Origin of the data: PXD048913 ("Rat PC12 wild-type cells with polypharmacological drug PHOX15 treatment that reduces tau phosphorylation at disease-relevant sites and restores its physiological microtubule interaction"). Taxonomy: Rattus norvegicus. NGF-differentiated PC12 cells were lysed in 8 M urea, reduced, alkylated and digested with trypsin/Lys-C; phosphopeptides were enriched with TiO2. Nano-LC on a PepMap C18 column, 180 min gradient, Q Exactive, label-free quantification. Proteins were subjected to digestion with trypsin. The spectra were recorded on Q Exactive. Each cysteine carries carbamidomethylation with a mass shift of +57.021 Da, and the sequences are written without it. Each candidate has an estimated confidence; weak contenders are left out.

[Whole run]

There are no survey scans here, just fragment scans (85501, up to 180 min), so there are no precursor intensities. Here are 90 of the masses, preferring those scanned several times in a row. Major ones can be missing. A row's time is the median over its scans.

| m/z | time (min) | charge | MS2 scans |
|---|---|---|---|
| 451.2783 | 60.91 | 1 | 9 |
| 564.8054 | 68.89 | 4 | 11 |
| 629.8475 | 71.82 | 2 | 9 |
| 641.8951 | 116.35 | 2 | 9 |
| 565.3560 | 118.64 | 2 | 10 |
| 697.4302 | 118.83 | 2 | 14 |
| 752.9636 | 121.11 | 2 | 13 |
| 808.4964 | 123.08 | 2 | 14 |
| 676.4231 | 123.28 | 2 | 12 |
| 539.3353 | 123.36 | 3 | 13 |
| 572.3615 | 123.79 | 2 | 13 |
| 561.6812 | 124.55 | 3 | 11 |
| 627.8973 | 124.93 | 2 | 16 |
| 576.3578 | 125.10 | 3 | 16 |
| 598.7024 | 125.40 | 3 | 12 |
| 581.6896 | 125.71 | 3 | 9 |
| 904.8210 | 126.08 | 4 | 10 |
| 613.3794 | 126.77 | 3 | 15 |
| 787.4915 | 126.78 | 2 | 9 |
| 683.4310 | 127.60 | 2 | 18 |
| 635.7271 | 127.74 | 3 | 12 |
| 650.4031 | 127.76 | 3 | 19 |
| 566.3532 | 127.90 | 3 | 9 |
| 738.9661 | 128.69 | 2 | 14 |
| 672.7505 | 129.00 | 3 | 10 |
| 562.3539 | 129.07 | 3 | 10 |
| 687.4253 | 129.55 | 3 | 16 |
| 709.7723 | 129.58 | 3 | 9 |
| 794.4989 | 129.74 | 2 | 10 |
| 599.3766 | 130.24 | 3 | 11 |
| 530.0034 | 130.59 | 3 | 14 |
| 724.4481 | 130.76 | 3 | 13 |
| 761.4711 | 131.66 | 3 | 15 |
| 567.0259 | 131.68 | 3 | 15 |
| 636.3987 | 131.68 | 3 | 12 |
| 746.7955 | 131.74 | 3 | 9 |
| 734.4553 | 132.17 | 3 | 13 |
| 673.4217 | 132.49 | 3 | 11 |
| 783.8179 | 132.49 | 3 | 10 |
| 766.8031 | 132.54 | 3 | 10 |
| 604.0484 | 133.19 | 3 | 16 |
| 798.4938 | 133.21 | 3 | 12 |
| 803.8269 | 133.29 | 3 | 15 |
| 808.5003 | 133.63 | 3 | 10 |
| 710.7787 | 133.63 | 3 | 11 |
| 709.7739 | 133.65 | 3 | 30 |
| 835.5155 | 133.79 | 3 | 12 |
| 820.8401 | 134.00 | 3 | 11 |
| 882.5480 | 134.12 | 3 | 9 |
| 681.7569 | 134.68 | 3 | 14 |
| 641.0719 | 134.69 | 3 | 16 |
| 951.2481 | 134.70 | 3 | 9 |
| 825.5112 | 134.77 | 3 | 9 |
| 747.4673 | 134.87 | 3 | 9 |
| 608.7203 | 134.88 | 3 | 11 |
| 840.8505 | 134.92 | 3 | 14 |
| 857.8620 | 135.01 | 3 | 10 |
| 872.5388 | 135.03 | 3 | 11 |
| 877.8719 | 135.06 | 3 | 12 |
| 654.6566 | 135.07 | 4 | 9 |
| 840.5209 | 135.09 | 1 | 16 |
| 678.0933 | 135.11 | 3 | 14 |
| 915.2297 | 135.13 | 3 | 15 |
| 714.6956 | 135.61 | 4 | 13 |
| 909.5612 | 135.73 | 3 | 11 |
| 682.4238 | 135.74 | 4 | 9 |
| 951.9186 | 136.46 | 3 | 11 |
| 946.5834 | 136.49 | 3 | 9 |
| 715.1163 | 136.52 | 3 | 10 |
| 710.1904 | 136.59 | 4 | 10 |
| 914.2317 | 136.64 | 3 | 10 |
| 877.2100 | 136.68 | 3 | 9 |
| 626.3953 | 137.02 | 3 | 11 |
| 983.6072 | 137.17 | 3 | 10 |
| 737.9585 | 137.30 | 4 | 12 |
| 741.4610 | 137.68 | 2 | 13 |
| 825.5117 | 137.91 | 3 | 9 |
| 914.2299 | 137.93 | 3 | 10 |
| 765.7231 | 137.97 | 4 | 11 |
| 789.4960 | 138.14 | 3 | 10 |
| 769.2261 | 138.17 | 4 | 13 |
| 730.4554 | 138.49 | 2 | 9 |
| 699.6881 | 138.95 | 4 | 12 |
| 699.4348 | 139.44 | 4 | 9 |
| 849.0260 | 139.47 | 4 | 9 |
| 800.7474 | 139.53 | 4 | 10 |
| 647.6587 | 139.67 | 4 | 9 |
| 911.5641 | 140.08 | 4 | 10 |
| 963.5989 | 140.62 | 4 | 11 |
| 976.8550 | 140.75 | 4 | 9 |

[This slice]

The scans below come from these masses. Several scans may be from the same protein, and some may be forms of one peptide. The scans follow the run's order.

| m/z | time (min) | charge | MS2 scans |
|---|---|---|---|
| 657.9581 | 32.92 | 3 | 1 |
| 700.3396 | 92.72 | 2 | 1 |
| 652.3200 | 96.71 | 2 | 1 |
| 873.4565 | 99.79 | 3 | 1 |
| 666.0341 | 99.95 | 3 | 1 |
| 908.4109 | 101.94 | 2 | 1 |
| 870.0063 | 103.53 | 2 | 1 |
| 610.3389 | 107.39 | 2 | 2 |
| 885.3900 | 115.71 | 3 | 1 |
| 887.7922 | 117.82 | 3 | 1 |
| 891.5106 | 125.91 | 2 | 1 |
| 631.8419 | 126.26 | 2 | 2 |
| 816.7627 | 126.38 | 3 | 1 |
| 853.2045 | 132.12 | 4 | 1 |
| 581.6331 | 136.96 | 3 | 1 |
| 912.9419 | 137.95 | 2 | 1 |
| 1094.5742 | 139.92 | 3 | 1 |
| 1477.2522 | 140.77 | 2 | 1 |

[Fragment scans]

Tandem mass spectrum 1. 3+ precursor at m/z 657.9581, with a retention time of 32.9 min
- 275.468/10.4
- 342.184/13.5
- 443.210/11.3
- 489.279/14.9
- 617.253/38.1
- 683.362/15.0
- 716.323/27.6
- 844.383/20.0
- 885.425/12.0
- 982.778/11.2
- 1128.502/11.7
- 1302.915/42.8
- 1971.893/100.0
Putative IDs: {"REDSEVQNESDGHADRK": 0.90}
Source protein: Protein IWS1 homolog (Iws1, Q3SWT4)
Fragment annotation: y6^2 (342.18), y8^2 (443.21), y4 (489.28), b5 (617.25), y6 (683.36), b6 (716.32), b7 (844.38), y8 (885.43), y10 (1128.50), parent (1971.89)

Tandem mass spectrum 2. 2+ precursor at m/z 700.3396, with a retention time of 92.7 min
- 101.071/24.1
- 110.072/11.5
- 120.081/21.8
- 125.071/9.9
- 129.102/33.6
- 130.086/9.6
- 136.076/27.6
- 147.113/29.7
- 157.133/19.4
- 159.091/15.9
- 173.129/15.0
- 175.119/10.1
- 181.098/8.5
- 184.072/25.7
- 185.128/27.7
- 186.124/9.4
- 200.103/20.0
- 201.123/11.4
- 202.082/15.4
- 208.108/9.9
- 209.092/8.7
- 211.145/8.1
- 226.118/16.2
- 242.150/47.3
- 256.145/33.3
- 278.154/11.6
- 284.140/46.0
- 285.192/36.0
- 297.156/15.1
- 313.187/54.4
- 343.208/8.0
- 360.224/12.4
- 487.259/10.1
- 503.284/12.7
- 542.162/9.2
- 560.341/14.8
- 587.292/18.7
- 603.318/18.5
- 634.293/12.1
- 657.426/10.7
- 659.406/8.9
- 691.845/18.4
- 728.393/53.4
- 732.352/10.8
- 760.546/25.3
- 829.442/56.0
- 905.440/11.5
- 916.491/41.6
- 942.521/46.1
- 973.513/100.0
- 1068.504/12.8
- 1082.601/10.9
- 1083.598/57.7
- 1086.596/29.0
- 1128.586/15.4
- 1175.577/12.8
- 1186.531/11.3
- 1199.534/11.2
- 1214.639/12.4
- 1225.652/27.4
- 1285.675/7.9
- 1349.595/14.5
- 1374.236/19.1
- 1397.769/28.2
Putative IDs: {"TVMYTAVGSEWR": 0.90}
Source protein: Mitochondrial chaperone BCS1 (Bcs1l, A6JVV4)
Fragment annotation: imm(Y) (136.08), imm(W) (159.09), a2 (173.13), y1 (175.12), b2 (201.12), y5 (634.29), y8 (905.44), y9 (1068.50), y10 (1199.53)
Probably co-isolated: IAGAIGPCVSLNVK [z=2] - y1 (147.11), b2 (185.13), b3 (242.15), b4 (313.19), y3 (360.22), y5 (560.34), y6 (659.41), y8 (916.49), y9 (973.51), y10 (1086.60)

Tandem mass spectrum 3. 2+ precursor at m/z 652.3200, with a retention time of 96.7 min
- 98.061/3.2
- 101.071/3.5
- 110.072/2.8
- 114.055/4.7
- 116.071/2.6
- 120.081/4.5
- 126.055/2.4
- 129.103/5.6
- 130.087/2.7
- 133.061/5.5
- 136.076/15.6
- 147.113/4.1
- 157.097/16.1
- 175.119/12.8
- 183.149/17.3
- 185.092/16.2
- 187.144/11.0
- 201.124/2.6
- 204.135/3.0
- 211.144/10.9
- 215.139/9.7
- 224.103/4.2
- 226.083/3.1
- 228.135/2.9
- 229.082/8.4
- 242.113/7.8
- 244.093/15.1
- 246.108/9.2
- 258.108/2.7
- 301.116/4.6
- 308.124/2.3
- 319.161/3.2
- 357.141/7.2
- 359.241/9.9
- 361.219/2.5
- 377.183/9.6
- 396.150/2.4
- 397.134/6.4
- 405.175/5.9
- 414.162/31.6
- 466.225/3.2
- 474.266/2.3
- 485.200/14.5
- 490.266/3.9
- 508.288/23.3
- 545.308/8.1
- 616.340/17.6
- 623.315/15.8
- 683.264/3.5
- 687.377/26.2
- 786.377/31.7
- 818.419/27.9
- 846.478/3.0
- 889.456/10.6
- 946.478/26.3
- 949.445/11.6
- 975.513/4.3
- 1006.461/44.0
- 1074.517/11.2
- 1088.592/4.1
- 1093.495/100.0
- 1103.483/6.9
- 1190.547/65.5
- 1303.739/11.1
Putative IDs: {"LPSGYYDFSVR": 0.99}
Source protein: Dolichyl-diphosphooligosaccharide--protein glycosyltransferase subunit 2 (Rpn2, P25235)
Fragment annotation: imm(F) (120.08), imm(Y) (136.08), int(PS-28) (157.10), y1 (175.12), a2 (183.15), int(PS) (185.09), b2 (211.14), int(PSG-18) (224.10), int(PSG) (242.11), int(SGY) (308.12), y3 (361.22), int(PSGY) (405.18), y4 (508.29), y5 (623.32), int(PSGYYD) (683.26), y6 (786.38), y7 (949.45), y8 (1006.46), y9 (1093.50), y10 (1190.55)

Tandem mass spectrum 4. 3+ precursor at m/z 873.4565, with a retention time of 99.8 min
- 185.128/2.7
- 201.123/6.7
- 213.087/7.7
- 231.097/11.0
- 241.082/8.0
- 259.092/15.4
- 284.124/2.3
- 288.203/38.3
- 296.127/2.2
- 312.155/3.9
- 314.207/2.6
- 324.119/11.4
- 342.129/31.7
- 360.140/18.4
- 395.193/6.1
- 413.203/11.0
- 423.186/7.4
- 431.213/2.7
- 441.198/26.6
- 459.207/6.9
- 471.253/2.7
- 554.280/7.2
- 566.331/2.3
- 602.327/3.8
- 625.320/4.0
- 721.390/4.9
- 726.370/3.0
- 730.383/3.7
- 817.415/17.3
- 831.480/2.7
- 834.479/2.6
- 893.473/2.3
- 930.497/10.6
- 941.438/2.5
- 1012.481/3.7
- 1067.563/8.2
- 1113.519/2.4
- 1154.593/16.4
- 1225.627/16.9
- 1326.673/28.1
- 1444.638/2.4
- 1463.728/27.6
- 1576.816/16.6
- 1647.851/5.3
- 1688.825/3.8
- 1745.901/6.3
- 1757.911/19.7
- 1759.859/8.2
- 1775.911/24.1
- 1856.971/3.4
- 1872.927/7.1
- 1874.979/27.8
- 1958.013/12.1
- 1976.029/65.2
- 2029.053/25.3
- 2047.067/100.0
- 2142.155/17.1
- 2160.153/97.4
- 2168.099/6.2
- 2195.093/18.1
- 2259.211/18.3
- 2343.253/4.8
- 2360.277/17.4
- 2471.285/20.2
Putative IDs: {"EETVLATVQALHTASHLSQQADLR": 0.99}
Source protein: Dolichyl-diphosphooligosaccharide--protein glycosyltransferase subunit 2 (Rpn2, P25235)
Fragment annotation: int(LA) (185.13), int(TV) (201.12), a2 (231.10), b2-18 (241.08), b2 (259.09), y2 (288.20), int(TVL) (314.21), b3-18 (342.13), b3 (360.14), a4 (431.21), b4-18 (441.20), b4 (459.21), b5-18 (554.28), y5 (602.33), b6-18 (625.32), b7-18 (726.37), y6 (730.38), y7 (817.42), y8 (930.50), y9 (1067.56), y10 (1154.59), y11 (1225.63), y12 (1326.67), y13 (1463.73), y14 (1576.82), y15 (1647.85), y16-18 (1757.91), y16 (1775.91), y17-18 (1856.97), y17 (1874.98), y18-18 (1958.01), y18 (1976.03), y19-18 (2029.05), y19 (2047.07), y20-18 (2142.16), y20 (2160.15), y21 (2259.21), y22-17 (2343.25), y22 (2360.28), y23-18 (2471.29)

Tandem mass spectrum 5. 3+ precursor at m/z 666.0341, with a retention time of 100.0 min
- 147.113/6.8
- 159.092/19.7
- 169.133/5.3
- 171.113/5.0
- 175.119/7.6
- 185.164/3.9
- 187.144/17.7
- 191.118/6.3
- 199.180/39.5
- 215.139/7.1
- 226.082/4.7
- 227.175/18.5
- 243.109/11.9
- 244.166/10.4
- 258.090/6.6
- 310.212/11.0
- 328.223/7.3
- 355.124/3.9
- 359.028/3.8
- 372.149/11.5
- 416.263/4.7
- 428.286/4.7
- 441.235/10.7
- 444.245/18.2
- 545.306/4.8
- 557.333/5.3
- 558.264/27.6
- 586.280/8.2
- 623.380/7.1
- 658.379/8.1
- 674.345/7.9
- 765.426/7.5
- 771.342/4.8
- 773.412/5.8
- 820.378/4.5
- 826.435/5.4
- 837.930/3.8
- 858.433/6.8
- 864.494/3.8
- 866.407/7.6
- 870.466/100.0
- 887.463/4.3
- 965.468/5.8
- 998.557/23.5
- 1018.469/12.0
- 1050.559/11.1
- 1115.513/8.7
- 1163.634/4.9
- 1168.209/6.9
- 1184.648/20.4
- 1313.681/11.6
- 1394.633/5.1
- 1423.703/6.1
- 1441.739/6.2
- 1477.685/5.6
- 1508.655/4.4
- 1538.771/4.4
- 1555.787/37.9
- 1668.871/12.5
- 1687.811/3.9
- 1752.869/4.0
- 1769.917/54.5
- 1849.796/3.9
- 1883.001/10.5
Putative IDs: {"LLTINQEWKPVEELQR": 0.99}
Source protein: Normal mucosa of esophagus-specific gene 1 protein (Nmes1, Q5RK28)
Fragment annotation: imm(W) (159.09), y1 (175.12), int(LT-28) (187.14), a2 (199.18), int(LT) (215.14), b2 (227.18), int(NQ) (243.11), b3-18 (310.21), b3 (328.22), int(NQE) (372.15), y3 (416.26), y4 (545.31), y5 (674.35), y6 (773.41), y13-17^2 (826.44), y7 (870.47), y8 (998.56), y9 (1184.65), y10 (1313.68), y11 (1441.74), y12-17 (1538.77), y12 (1555.79), y13 (1668.87), y14 (1769.92), y15 (1883.00)
Probably co-isolated: LVEQHGSDVWWTLPAEK [z=3] - y1 (147.11), y4 (444.25), y5 (557.33), y6 (658.38), b9 (965.47)

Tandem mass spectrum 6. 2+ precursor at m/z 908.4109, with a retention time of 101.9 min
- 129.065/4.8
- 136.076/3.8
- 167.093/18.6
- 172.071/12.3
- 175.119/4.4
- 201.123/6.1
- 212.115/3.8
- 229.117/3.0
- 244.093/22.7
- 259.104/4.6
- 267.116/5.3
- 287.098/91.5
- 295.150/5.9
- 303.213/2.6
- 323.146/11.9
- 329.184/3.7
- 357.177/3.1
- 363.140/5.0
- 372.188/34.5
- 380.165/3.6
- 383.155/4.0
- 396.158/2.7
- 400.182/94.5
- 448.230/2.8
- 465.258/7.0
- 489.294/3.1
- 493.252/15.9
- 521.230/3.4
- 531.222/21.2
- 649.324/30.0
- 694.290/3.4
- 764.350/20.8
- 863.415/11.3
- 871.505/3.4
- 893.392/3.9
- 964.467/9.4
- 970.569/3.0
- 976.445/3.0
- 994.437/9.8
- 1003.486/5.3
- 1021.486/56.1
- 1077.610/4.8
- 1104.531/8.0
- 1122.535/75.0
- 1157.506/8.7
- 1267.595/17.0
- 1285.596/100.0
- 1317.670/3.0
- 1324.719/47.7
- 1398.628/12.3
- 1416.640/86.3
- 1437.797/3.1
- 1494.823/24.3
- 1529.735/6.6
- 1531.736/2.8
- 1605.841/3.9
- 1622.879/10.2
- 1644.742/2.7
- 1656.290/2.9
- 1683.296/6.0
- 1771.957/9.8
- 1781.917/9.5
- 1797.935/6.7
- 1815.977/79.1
Putative IDs: {"[+43.0058]-GADIMYTGTVDCWRK": 0.90}
Source protein: ADP/ATP translocase 1 (Slc25a4, Q05962)
Fragment annotation: imm(Y) (136.08), b2 (172.07), int(TV) (201.12), int(DI) (229.12), a3 (259.10), b3 (287.10), y2 (303.21), a4 (372.19), int(MYT) (396.16), b4 (400.18), y3 (489.29), b5 (531.22), y4 (649.32), b6 (694.29), y5 (764.35), y6 (863.42), y7 (964.47), y8-18 (1003.49), y8 (1021.49), y9-18 (1104.53), y9 (1122.54), y10-18 (1267.60), y10 (1285.60), y11-18 (1398.63), y11 (1416.64), y12 (1529.74), y13 (1644.74)

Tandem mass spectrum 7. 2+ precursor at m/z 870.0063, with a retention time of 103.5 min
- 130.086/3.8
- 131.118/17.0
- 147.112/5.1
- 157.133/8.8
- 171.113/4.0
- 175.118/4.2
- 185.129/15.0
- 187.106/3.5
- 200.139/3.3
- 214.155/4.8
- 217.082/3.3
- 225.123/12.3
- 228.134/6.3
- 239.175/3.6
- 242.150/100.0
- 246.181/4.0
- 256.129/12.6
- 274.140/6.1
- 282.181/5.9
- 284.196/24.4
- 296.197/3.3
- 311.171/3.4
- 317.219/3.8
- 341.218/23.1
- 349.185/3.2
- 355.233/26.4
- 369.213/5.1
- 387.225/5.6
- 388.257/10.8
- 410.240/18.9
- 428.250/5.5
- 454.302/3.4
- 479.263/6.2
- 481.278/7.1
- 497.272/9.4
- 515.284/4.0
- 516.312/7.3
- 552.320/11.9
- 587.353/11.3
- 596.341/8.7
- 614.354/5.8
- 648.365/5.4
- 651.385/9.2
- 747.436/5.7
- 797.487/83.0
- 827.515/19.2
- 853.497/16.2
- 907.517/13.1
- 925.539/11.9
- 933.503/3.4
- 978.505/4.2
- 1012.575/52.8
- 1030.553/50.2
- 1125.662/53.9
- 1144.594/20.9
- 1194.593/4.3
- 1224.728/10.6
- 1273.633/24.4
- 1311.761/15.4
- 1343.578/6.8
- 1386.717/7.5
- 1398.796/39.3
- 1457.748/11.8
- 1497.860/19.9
Putative IDs: {"LQVSSVLSQPLAQAAVK": 0.99}
Source protein: Dolichyl-diphosphooligosaccharide--protein glycosyltransferase subunit 2 (Rpn2, P25235)
Fragment annotation: y1-17 (130.09), y1 (147.11), int(LA-28) (157.13), int(AV) (171.11), int(LA) (185.13), int(VS) (187.11), int(QV-28) (200.14), a2 (214.16), b2-17 (225.12), int(QV) (228.13), b2 (242.15), y2 (246.18), int(VSS-18) (256.13), int(VSS) (274.14), int(PLA) (282.18), y3 (317.22), b3 (341.22), int(SSVL) (387.23), y4 (388.26), b4-18 (410.24), b4 (428.25), int(PLAQA) (481.28), b5-18 (497.27), b5 (515.28), y5 (516.31), y6 (587.35), b6-18 (596.34), b6 (614.35), y8 (797.49), y9 (925.54), y10 (1012.58), y11 (1125.66), y12 (1224.73), y13 (1311.76), y14 (1398.80), y15 (1497.86)

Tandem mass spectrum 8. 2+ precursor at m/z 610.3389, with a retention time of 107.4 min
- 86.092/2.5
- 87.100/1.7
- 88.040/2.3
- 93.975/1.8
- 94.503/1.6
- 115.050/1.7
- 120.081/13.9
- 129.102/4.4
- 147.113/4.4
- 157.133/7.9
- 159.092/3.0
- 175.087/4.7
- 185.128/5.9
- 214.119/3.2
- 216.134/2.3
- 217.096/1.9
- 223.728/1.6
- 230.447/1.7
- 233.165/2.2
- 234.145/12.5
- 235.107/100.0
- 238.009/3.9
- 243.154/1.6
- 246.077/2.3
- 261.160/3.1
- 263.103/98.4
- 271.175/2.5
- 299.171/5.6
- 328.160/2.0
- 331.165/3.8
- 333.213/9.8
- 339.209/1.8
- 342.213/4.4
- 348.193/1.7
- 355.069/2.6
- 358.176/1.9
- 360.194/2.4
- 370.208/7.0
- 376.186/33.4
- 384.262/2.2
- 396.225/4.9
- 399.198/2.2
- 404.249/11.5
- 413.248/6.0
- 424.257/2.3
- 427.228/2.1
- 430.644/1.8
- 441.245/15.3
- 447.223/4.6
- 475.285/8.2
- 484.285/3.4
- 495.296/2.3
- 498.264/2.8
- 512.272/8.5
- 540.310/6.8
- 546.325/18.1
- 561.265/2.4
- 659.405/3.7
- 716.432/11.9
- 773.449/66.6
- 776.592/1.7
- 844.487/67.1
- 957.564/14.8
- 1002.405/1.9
Putative IDs: {"DFLAGGIAAAVSK": 0.99}
Source protein: ADP/ATP translocase 1 (Slc25a4, Q05962)
Fragment annotation: a1 (88.04), int(GG) (115.05), imm(F) (120.08), y1-18 (129.10), y1 (147.11), int(LA-28) (157.13), int(LA) (185.13), int(AAA) (214.12), y2-18 (216.13), int(FL-28) (233.17), y2 (234.15), a2 (235.11), int(FL) (261.16), b2 (263.10), int(LAGG) (299.17), y3 (333.21), a3 (348.19), b3-18 (358.18), b3 (376.19), y4 (404.25), b4 (447.22), y5 (475.29), y6 (546.33), b6 (561.27), y7 (659.41), y8 (716.43), y9 (773.45), y10 (844.49), y11 (957.56)

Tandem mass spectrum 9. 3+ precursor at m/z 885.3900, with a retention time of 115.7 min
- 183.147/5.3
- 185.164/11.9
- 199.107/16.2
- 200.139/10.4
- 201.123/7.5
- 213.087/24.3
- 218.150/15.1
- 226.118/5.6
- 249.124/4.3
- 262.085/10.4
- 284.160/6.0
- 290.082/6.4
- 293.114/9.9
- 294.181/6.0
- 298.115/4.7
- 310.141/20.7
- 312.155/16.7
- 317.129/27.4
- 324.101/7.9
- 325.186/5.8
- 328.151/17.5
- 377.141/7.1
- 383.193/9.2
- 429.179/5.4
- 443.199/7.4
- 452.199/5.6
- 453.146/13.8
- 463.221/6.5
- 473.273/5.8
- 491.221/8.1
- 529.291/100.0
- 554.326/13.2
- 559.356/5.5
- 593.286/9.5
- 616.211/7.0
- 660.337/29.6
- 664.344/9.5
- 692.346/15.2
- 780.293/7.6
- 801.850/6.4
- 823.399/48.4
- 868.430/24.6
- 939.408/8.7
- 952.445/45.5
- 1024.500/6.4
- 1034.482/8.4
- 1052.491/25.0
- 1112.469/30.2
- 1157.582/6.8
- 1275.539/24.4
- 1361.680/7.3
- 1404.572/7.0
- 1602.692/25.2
Putative IDs: {"VLYCGVCSLPTEYCEYMPDVAK": 0.99}
Source protein: Density-regulated protein (Denr, B0BNB2)
Fragment annotation: a2 (185.16), int(PT) (199.11), y2-18 (200.14), y2-17 (201.12), int(PD) (213.09), y2 (218.15), int(CE-28) (262.09), int(CE) (290.08), int(EY) (293.11), int(PTE-18) (310.14), int(PDV) (312.16), int(CGV) (317.13), int(YC) (324.10), int(PTE) (328.15), int(PDVA) (383.19), int(MPDV) (443.20), int(EYC) (453.15), y5 (529.29), b5 (593.29), int(YCEY) (616.21), y6 (660.34), b6 (692.35), y13^2 (801.85), y7 (823.40), b8 (939.41), y8 (952.45), a9 (1024.50), b9-18 (1034.48), b9 (1052.49), y9 (1112.47), y10 (1275.54), y11 (1404.57), y13 (1602.69)

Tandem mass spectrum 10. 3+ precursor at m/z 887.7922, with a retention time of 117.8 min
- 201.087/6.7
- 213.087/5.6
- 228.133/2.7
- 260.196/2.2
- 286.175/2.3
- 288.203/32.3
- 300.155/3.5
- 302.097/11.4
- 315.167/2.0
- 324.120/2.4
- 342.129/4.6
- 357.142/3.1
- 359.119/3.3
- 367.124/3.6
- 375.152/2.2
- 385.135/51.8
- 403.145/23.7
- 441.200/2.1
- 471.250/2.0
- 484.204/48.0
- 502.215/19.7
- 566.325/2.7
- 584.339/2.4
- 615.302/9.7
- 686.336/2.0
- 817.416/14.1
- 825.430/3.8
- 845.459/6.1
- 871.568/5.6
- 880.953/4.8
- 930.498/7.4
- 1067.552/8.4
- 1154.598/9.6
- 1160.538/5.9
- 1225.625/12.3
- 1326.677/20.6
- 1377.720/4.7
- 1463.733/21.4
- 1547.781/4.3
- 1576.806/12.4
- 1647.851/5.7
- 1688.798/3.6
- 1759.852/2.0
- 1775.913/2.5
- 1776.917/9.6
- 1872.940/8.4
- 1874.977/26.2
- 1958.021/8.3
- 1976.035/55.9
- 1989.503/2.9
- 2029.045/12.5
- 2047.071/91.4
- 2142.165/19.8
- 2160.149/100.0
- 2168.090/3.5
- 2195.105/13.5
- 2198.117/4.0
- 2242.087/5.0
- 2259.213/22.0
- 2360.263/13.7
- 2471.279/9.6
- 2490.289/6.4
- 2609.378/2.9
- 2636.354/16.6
Against scan 4, this peptide measures about 43.01 Da heavier. Shared peaks include scan 4's y15, y16, y17, y18, y19, y20, y21 and y22. Shifted by that mass: that scan's b2 to 302.10, b3 to 403.15, b4 to 502.22.
Putative IDs: {"[+43.0058]-EETVLATVQALHTASHLSQQADLR": 0.90}
Source protein: Dolichyl-diphosphooligosaccharide--protein glycosyltransferase subunit 2 (Rpn2, P25235)
Fragment annotation: int(VQ) (228.13), int(LAT) (286.18), y2 (288.20), int(ADL) (300.16), b2 (302.10), a3 (375.15), b3-18 (385.14), b3 (403.15), b4-18 (484.20), b4 (502.22), b5 (615.30), b6 (686.34), y7 (817.42), y8 (930.50), y9 (1067.55), y10 (1154.60), y11 (1225.63), y12 (1326.68), y13 (1463.73), y14 (1576.81), y15 (1647.85), y16 (1775.91), y17 (1874.98), y18-18 (1958.02), y18 (1976.04), y19-18 (2029.05), y19 (2047.07), y20 (2160.15), b21-17 (2242.09), y21 (2259.21), y22 (2360.26), y23-18 (2471.28)

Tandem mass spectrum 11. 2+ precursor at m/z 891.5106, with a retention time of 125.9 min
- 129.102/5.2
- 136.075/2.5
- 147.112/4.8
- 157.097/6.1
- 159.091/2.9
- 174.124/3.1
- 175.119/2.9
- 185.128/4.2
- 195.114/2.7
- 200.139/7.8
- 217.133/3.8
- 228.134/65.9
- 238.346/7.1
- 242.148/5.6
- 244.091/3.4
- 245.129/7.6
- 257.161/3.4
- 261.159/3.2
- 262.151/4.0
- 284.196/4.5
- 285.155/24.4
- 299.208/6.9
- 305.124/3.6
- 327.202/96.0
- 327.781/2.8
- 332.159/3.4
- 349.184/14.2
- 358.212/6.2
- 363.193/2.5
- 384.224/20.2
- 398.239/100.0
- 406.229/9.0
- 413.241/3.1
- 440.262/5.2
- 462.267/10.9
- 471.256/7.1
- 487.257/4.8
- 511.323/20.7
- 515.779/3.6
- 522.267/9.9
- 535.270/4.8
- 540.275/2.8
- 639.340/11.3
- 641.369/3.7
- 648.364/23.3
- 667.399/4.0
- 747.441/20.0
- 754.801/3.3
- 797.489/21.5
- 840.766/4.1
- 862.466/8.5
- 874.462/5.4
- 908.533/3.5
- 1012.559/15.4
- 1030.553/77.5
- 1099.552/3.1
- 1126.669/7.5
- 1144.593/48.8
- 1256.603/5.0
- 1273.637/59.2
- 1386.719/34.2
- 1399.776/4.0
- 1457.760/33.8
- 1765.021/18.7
Putative IDs: {"[+43.0058]-LQVSSVLSQPLAQAAVK": 0.40, "none of these": 0.60}
Source protein: Dolichyl-diphosphooligosaccharide--protein glycosyltransferase subunit 2 (Rpn2, P25235), if the peptide is right
Fragment annotation: a1 (129.10), y1 (147.11), b1 (157.10), a2 (257.16), b2 (285.16), y3-18 (299.21), b3 (384.22), b4 (471.26), b5-18 (540.28), b6-18 (639.34), y8 (797.49)

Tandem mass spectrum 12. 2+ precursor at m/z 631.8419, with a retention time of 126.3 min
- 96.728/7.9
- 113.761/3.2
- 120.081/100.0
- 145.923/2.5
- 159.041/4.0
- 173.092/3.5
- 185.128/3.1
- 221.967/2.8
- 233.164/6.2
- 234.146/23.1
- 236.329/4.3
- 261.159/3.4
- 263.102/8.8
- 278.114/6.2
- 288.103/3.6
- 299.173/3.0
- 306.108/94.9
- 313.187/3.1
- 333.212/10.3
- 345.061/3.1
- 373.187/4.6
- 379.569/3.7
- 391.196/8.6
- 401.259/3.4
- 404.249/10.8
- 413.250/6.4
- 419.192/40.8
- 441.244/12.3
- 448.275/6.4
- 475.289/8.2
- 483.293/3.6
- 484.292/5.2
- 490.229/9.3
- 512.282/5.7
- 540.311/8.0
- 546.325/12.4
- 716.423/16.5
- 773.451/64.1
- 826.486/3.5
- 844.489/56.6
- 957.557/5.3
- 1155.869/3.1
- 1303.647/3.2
Relative to scan 8, the neutral mass is about 43.01 Da heavier. Recurring here: scan 8's y2, y3, y4, y5, y6, y8, y9 and y10. Moved by the same mass: that scan's b2 to 306.11, b3 to 419.19, b4 to 490.23.
Putative IDs: {"[+43.0058]-DFLAGGIAAAVSK": 0.90}
Source protein: ADP/ATP translocase 1 (Slc25a4, Q05962)
Fragment annotation: imm(F) (120.08), b1 (159.04), int(LA) (185.13), int(FL-28) (233.16), y2 (234.15), int(FL) (261.16), a2 (278.11), int(LAGG) (299.17), b2 (306.11), int(GIAA) (313.19), y3 (333.21), a3 (391.20), y4 (404.25), b3 (419.19), y5 (475.29), b4 (490.23), y6 (546.33), y8 (716.42), y9 (773.45), y10-18 (826.49), y10 (844.49)

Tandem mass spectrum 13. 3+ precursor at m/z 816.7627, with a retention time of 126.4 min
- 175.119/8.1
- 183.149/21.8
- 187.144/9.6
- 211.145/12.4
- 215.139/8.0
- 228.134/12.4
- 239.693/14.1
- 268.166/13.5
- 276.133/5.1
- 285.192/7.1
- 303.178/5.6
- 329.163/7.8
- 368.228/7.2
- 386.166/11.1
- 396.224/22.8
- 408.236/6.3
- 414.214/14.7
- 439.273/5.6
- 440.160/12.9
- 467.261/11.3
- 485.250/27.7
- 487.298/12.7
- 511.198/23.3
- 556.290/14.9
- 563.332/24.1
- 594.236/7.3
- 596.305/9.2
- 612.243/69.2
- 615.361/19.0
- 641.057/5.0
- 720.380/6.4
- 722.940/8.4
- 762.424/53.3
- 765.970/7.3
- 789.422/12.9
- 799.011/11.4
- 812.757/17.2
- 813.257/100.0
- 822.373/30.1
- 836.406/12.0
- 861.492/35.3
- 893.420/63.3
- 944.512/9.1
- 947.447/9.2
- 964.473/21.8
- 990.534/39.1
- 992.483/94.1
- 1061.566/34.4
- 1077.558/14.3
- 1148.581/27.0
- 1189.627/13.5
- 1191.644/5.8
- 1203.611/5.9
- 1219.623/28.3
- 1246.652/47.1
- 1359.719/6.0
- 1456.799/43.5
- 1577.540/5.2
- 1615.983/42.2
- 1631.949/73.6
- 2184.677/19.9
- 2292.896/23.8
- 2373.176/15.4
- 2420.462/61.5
Putative IDs: {"[+42.0106]-MEHATPLAVPLGQAEVFQALQR": 0.99}
Source protein: THO complex subunit 6 homolog (Thoc6, Q6AY87)
Fragment annotation: y1 (175.12), int(PL-28) (183.15), int(PL) (211.15), int(AVP) (268.17), int(FQ) (276.13), y2 (303.18), int(GQAE) (386.17), int(PLGQ) (396.22), b3 (440.16), int(PLGQA) (467.26), y4 (487.30), b4 (511.20), b5-18 (594.24), int(PLGQAE) (596.31), b5 (612.24), y5 (615.36), y13-17^2 (720.38), y6 (762.42), b7 (822.37), y7 (861.49), b8 (893.42), y8 (990.53), b9 (992.48), y9 (1061.57), y10 (1189.63), y11 (1246.65), y12 (1359.72), y13 (1456.80)

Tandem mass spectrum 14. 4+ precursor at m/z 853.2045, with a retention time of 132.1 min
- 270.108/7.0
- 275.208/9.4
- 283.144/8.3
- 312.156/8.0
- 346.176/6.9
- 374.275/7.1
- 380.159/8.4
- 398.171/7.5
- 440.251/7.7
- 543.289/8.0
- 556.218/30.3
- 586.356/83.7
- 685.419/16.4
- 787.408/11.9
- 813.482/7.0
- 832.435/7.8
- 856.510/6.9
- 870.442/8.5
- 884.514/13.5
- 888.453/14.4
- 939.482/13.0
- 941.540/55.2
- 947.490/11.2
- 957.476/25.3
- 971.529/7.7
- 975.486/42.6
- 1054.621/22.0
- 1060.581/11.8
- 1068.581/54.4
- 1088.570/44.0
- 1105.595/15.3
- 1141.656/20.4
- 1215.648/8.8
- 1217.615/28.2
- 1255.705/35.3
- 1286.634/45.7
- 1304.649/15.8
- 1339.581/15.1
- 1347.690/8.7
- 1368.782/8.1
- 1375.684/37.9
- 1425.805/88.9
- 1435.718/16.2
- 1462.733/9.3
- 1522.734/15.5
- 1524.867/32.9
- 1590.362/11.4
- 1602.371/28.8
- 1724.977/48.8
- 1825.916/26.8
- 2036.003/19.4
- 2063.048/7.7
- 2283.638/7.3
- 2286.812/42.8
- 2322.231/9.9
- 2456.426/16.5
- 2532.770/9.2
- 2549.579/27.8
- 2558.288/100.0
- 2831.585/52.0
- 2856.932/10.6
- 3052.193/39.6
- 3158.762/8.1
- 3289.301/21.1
Putative IDs: {"ASLDRPFTSLESAFYSIVGLNSLGAQVPDVKK": 0.99}
Source protein: Dolichyl-diphosphooligosaccharide--protein glycosyltransferase subunit 2 (Rpn2, P25235)
Fragment annotation: y2 (275.21), b6-17^2 (312.16), int(PFT) (346.18), y3 (374.28), int(FYS-18) (380.16), int(FYS) (398.17), int(PDVK) (440.25), b5 (543.29), y5 (586.36), y6 (685.42), b7 (787.41), y7 (813.48), b8-18 (870.44), y8 (884.51), b8 (888.45), y9 (941.54), a9 (947.49), b9-18 (957.48), b9 (975.49), y10 (1054.62), a10 (1060.58), b10 (1088.57), y11 (1141.66), b11 (1217.62), y12 (1255.71), b12-18 (1286.63), b12 (1304.65), a13 (1347.69), y13 (1368.78), b13 (1375.68), y14 (1425.81), b14 (1522.73), y15 (1524.87), y17 (1724.98), y22 (2322.23)

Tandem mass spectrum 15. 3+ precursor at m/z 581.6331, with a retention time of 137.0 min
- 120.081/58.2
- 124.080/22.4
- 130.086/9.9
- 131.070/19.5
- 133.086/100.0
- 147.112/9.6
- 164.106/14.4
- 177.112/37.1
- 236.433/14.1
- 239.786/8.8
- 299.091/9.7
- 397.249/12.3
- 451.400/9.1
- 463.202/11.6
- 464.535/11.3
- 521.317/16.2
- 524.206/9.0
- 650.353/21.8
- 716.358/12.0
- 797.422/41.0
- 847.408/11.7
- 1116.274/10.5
Putative IDs: {"MPFSLVGDVFELNFK": 0.90}
Source protein: Dolichyl-diphosphooligosaccharide--protein glycosyltransferase subunit 2 (Rpn2, P25235)
Fragment annotation: imm(F) (120.08), y1-17 (130.09), y1 (147.11), b4 (463.20), y4 (521.32), y5 (650.35), y6 (797.42), b8 (847.41)

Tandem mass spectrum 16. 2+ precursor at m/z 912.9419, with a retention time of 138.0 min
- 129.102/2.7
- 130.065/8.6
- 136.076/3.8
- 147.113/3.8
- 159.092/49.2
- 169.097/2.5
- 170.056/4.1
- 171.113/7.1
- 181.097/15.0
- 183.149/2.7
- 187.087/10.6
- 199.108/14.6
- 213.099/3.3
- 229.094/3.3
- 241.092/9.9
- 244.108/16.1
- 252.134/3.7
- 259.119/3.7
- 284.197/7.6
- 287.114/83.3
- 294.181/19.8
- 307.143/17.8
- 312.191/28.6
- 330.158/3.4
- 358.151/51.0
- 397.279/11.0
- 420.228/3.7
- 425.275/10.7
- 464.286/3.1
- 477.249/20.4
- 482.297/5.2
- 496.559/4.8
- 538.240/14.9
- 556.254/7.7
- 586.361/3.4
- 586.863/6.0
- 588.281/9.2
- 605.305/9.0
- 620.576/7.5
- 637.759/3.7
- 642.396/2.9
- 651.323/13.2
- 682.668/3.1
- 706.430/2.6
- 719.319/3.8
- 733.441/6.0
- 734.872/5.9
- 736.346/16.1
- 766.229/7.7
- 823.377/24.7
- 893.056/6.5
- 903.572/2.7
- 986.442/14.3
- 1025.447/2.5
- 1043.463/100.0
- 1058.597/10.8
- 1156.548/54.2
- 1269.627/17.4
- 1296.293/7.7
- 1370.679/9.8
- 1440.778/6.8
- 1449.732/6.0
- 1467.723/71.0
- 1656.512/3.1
Putative IDs: {"[+43.0058]-GWAPTLIGYSMQGLCK": 0.90}
Source protein: Solute carrier family 25 member 3 (Slc25a3, P16036)
Fragment annotation: y1-18 (129.10), imm(Y) (136.08), y1 (147.11), imm(W) (159.09), int(AP) (169.10), int(IG) (171.11), int(PT-18) (181.10), int(PT) (199.11), a2 (259.12), int(LIG) (284.20), b2 (287.11), int(PTL-18) (294.18), y2 (307.14), int(PTL) (312.19), a3 (330.16), b3 (358.15), y3 (420.23), int(PTLI) (425.28), y4 (477.25), int(PTLIG) (482.30), b5-18 (538.24), b5 (556.25), y5-17 (588.28), y5 (605.31), b6-18 (651.32), y6-17 (719.32), y6 (736.35), y7 (823.38), y8 (986.44), y9-18 (1025.45), y9 (1043.46), y10 (1156.55), y11 (1269.63), y12 (1370.68), y13-18 (1449.73), y13 (1467.72)

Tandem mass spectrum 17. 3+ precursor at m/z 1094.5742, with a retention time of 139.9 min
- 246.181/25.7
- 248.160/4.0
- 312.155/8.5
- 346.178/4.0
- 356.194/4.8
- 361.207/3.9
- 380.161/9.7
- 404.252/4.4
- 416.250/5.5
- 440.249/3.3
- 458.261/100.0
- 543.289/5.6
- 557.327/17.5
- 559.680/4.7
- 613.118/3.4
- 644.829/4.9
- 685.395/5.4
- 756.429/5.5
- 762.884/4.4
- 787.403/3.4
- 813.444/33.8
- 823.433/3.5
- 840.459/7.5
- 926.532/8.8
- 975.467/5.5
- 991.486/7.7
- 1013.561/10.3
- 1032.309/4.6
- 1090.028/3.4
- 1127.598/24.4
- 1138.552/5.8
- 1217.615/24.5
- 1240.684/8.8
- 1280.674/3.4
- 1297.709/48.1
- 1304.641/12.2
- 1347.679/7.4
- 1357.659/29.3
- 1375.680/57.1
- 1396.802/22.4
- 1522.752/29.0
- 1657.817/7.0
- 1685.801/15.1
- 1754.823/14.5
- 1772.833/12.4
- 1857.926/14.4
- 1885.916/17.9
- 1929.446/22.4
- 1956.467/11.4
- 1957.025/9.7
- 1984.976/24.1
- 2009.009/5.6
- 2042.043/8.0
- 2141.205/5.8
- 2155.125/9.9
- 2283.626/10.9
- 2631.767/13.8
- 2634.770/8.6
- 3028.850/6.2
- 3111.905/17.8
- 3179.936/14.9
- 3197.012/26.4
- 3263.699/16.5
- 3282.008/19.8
Compared with scan 14, the neutral mass is about 128.09 Da lighter. Shared peaks include that scan's b5, b7, b11, b12, b13 and b14. Moved by the same mass: scan 14's y3 to 246.18 (y2 here), y5 to 458.26 (y4 here), y6 to 557.33 (y5 here), y7 to 685.40 (y6 here), y8 to 756.43 (y7 here).
Putative IDs: {"ASLDRPFTSLESAFYSIVGLNSLGAQVPDVK": 0.99}
Source protein: Dolichyl-diphosphooligosaccharide--protein glycosyltransferase subunit 2 (Rpn2, P25235)
Fragment annotation: y2 (246.18), b6-17^2 (312.16), int(PFT) (346.18), int(GAQV) (356.19), y3 (361.21), y4-18 (440.25), y4 (458.26), b5 (543.29), y5 (557.33), y6 (685.40), y7 (756.43), b7 (787.40), y8 (813.44), y9 (926.53), y10 (1013.56), y11 (1127.60), b11 (1217.62), y12 (1240.68), y13-17 (1280.67), y13 (1297.71), b12 (1304.64), b13-18 (1357.66), b13 (1375.68), y14 (1396.80), b14 (1522.75), a15 (1657.82), b15 (1685.80), b16-18 (1754.82), b16 (1772.83), a17 (1857.93), b17 (1885.92), b18 (1984.98), b19 (2042.04), b20 (2155.13)

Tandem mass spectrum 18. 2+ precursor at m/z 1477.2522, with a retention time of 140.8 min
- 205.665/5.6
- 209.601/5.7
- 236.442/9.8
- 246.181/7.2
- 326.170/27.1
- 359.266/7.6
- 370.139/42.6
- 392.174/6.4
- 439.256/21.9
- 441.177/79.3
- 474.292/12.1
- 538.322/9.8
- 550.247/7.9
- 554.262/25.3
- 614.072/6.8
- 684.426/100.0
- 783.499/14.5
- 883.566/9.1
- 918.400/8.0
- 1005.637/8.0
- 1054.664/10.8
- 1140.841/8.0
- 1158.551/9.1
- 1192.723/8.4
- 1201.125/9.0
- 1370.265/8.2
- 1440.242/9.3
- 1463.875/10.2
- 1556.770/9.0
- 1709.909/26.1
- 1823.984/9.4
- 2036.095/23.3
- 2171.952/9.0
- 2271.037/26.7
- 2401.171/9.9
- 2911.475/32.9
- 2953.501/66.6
Putative IDs: {"[+43.0058]-YYALCGFGGVLSCGLTHTAVVPLDLVK": 0.40, "none of these": 0.60}
Source protein: Solute carrier family 25 member 3 (Slc25a3, P16036), if the peptide is right
Fragment annotation: y2 (246.18), int(PLD) (326.17), y3 (359.27), b2 (370.14), int(PLDL) (439.26), b3 (441.18), y4 (474.29), int(PLDLV) (538.32), b4 (554.26), y6 (684.43), y7 (783.50), y10 (1054.66), y16 (1709.91), y20 (2036.10), parent (2953.50)

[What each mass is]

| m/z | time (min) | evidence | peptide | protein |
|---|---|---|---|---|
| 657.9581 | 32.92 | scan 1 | REDSEVQNESDGHADRK | Iws1 |
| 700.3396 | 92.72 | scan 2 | TVMYTAVGSEWR | Bcs1l |
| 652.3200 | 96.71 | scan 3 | LPSGYYDFSVR | Rpn2 |
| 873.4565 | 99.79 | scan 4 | EETVLATVQALHTASHLSQQADLR | Rpn2 |
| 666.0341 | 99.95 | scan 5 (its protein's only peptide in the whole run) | LLTINQEWKPVEELQR | Nmes1 (rests on one peptide) |
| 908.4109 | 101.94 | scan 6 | [+43.0058]-GADIMYTGTVDCWRK | Slc25a4 |
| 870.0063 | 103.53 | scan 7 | LQVSSVLSQPLAQAAVK | Rpn2 |
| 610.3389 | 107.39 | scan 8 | DFLAGGIAAAVSK | Slc25a4 |
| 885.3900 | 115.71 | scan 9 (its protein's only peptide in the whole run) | VLYCGVCSLPTEYCEYMPDVAK | Denr (rests on one peptide) |
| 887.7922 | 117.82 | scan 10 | [+43.0058]-EETVLATVQALHTASHLSQQADLR | Rpn2 |
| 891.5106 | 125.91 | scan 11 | [+43.0058]-LQVSSVLSQPLAQAAVK (only a guess) | Rpn2, if the peptide is right |
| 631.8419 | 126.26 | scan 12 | [+43.0058]-DFLAGGIAAAVSK | Slc25a4 |
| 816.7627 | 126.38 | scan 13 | [+42.0106]-MEHATPLAVPLGQAEVFQALQR | Thoc6 |
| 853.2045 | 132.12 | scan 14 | ASLDRPFTSLESAFYSIVGLNSLGAQVPDVKK | Rpn2 |
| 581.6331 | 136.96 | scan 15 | MPFSLVGDVFELNFK | Rpn2 |
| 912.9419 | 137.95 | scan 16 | [+43.0058]-GWAPTLIGYSMQGLCK | Slc25a3 |
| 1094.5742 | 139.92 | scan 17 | ASLDRPFTSLESAFYSIVGLNSLGAQVPDVK | Rpn2 |
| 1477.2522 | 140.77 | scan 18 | [+43.0058]-YYALCGFGGVLSCGLTHTAVVPLDLVK (only a guess) | Slc25a3, if the peptide is right |

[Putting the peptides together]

- Scans 3, 4, 7, 10, 14, 15 and 17: 6 peptides of Dolichyl-diphosphooligosaccharide--protein glycosyltransferase subunit 2 (Rpn2, P25235). These scans cover residues 39-70, 155-178, 290-306, 323-337 and 341-351 of its 631 residues. Scan 11 may belong here too.
- Scans 6, 8 and 12: 2 peptides of ADP/ATP translocase 1 (Slc25a4, Q05962). These scans cover residues 11-23 and 246-260 of its 298 residues.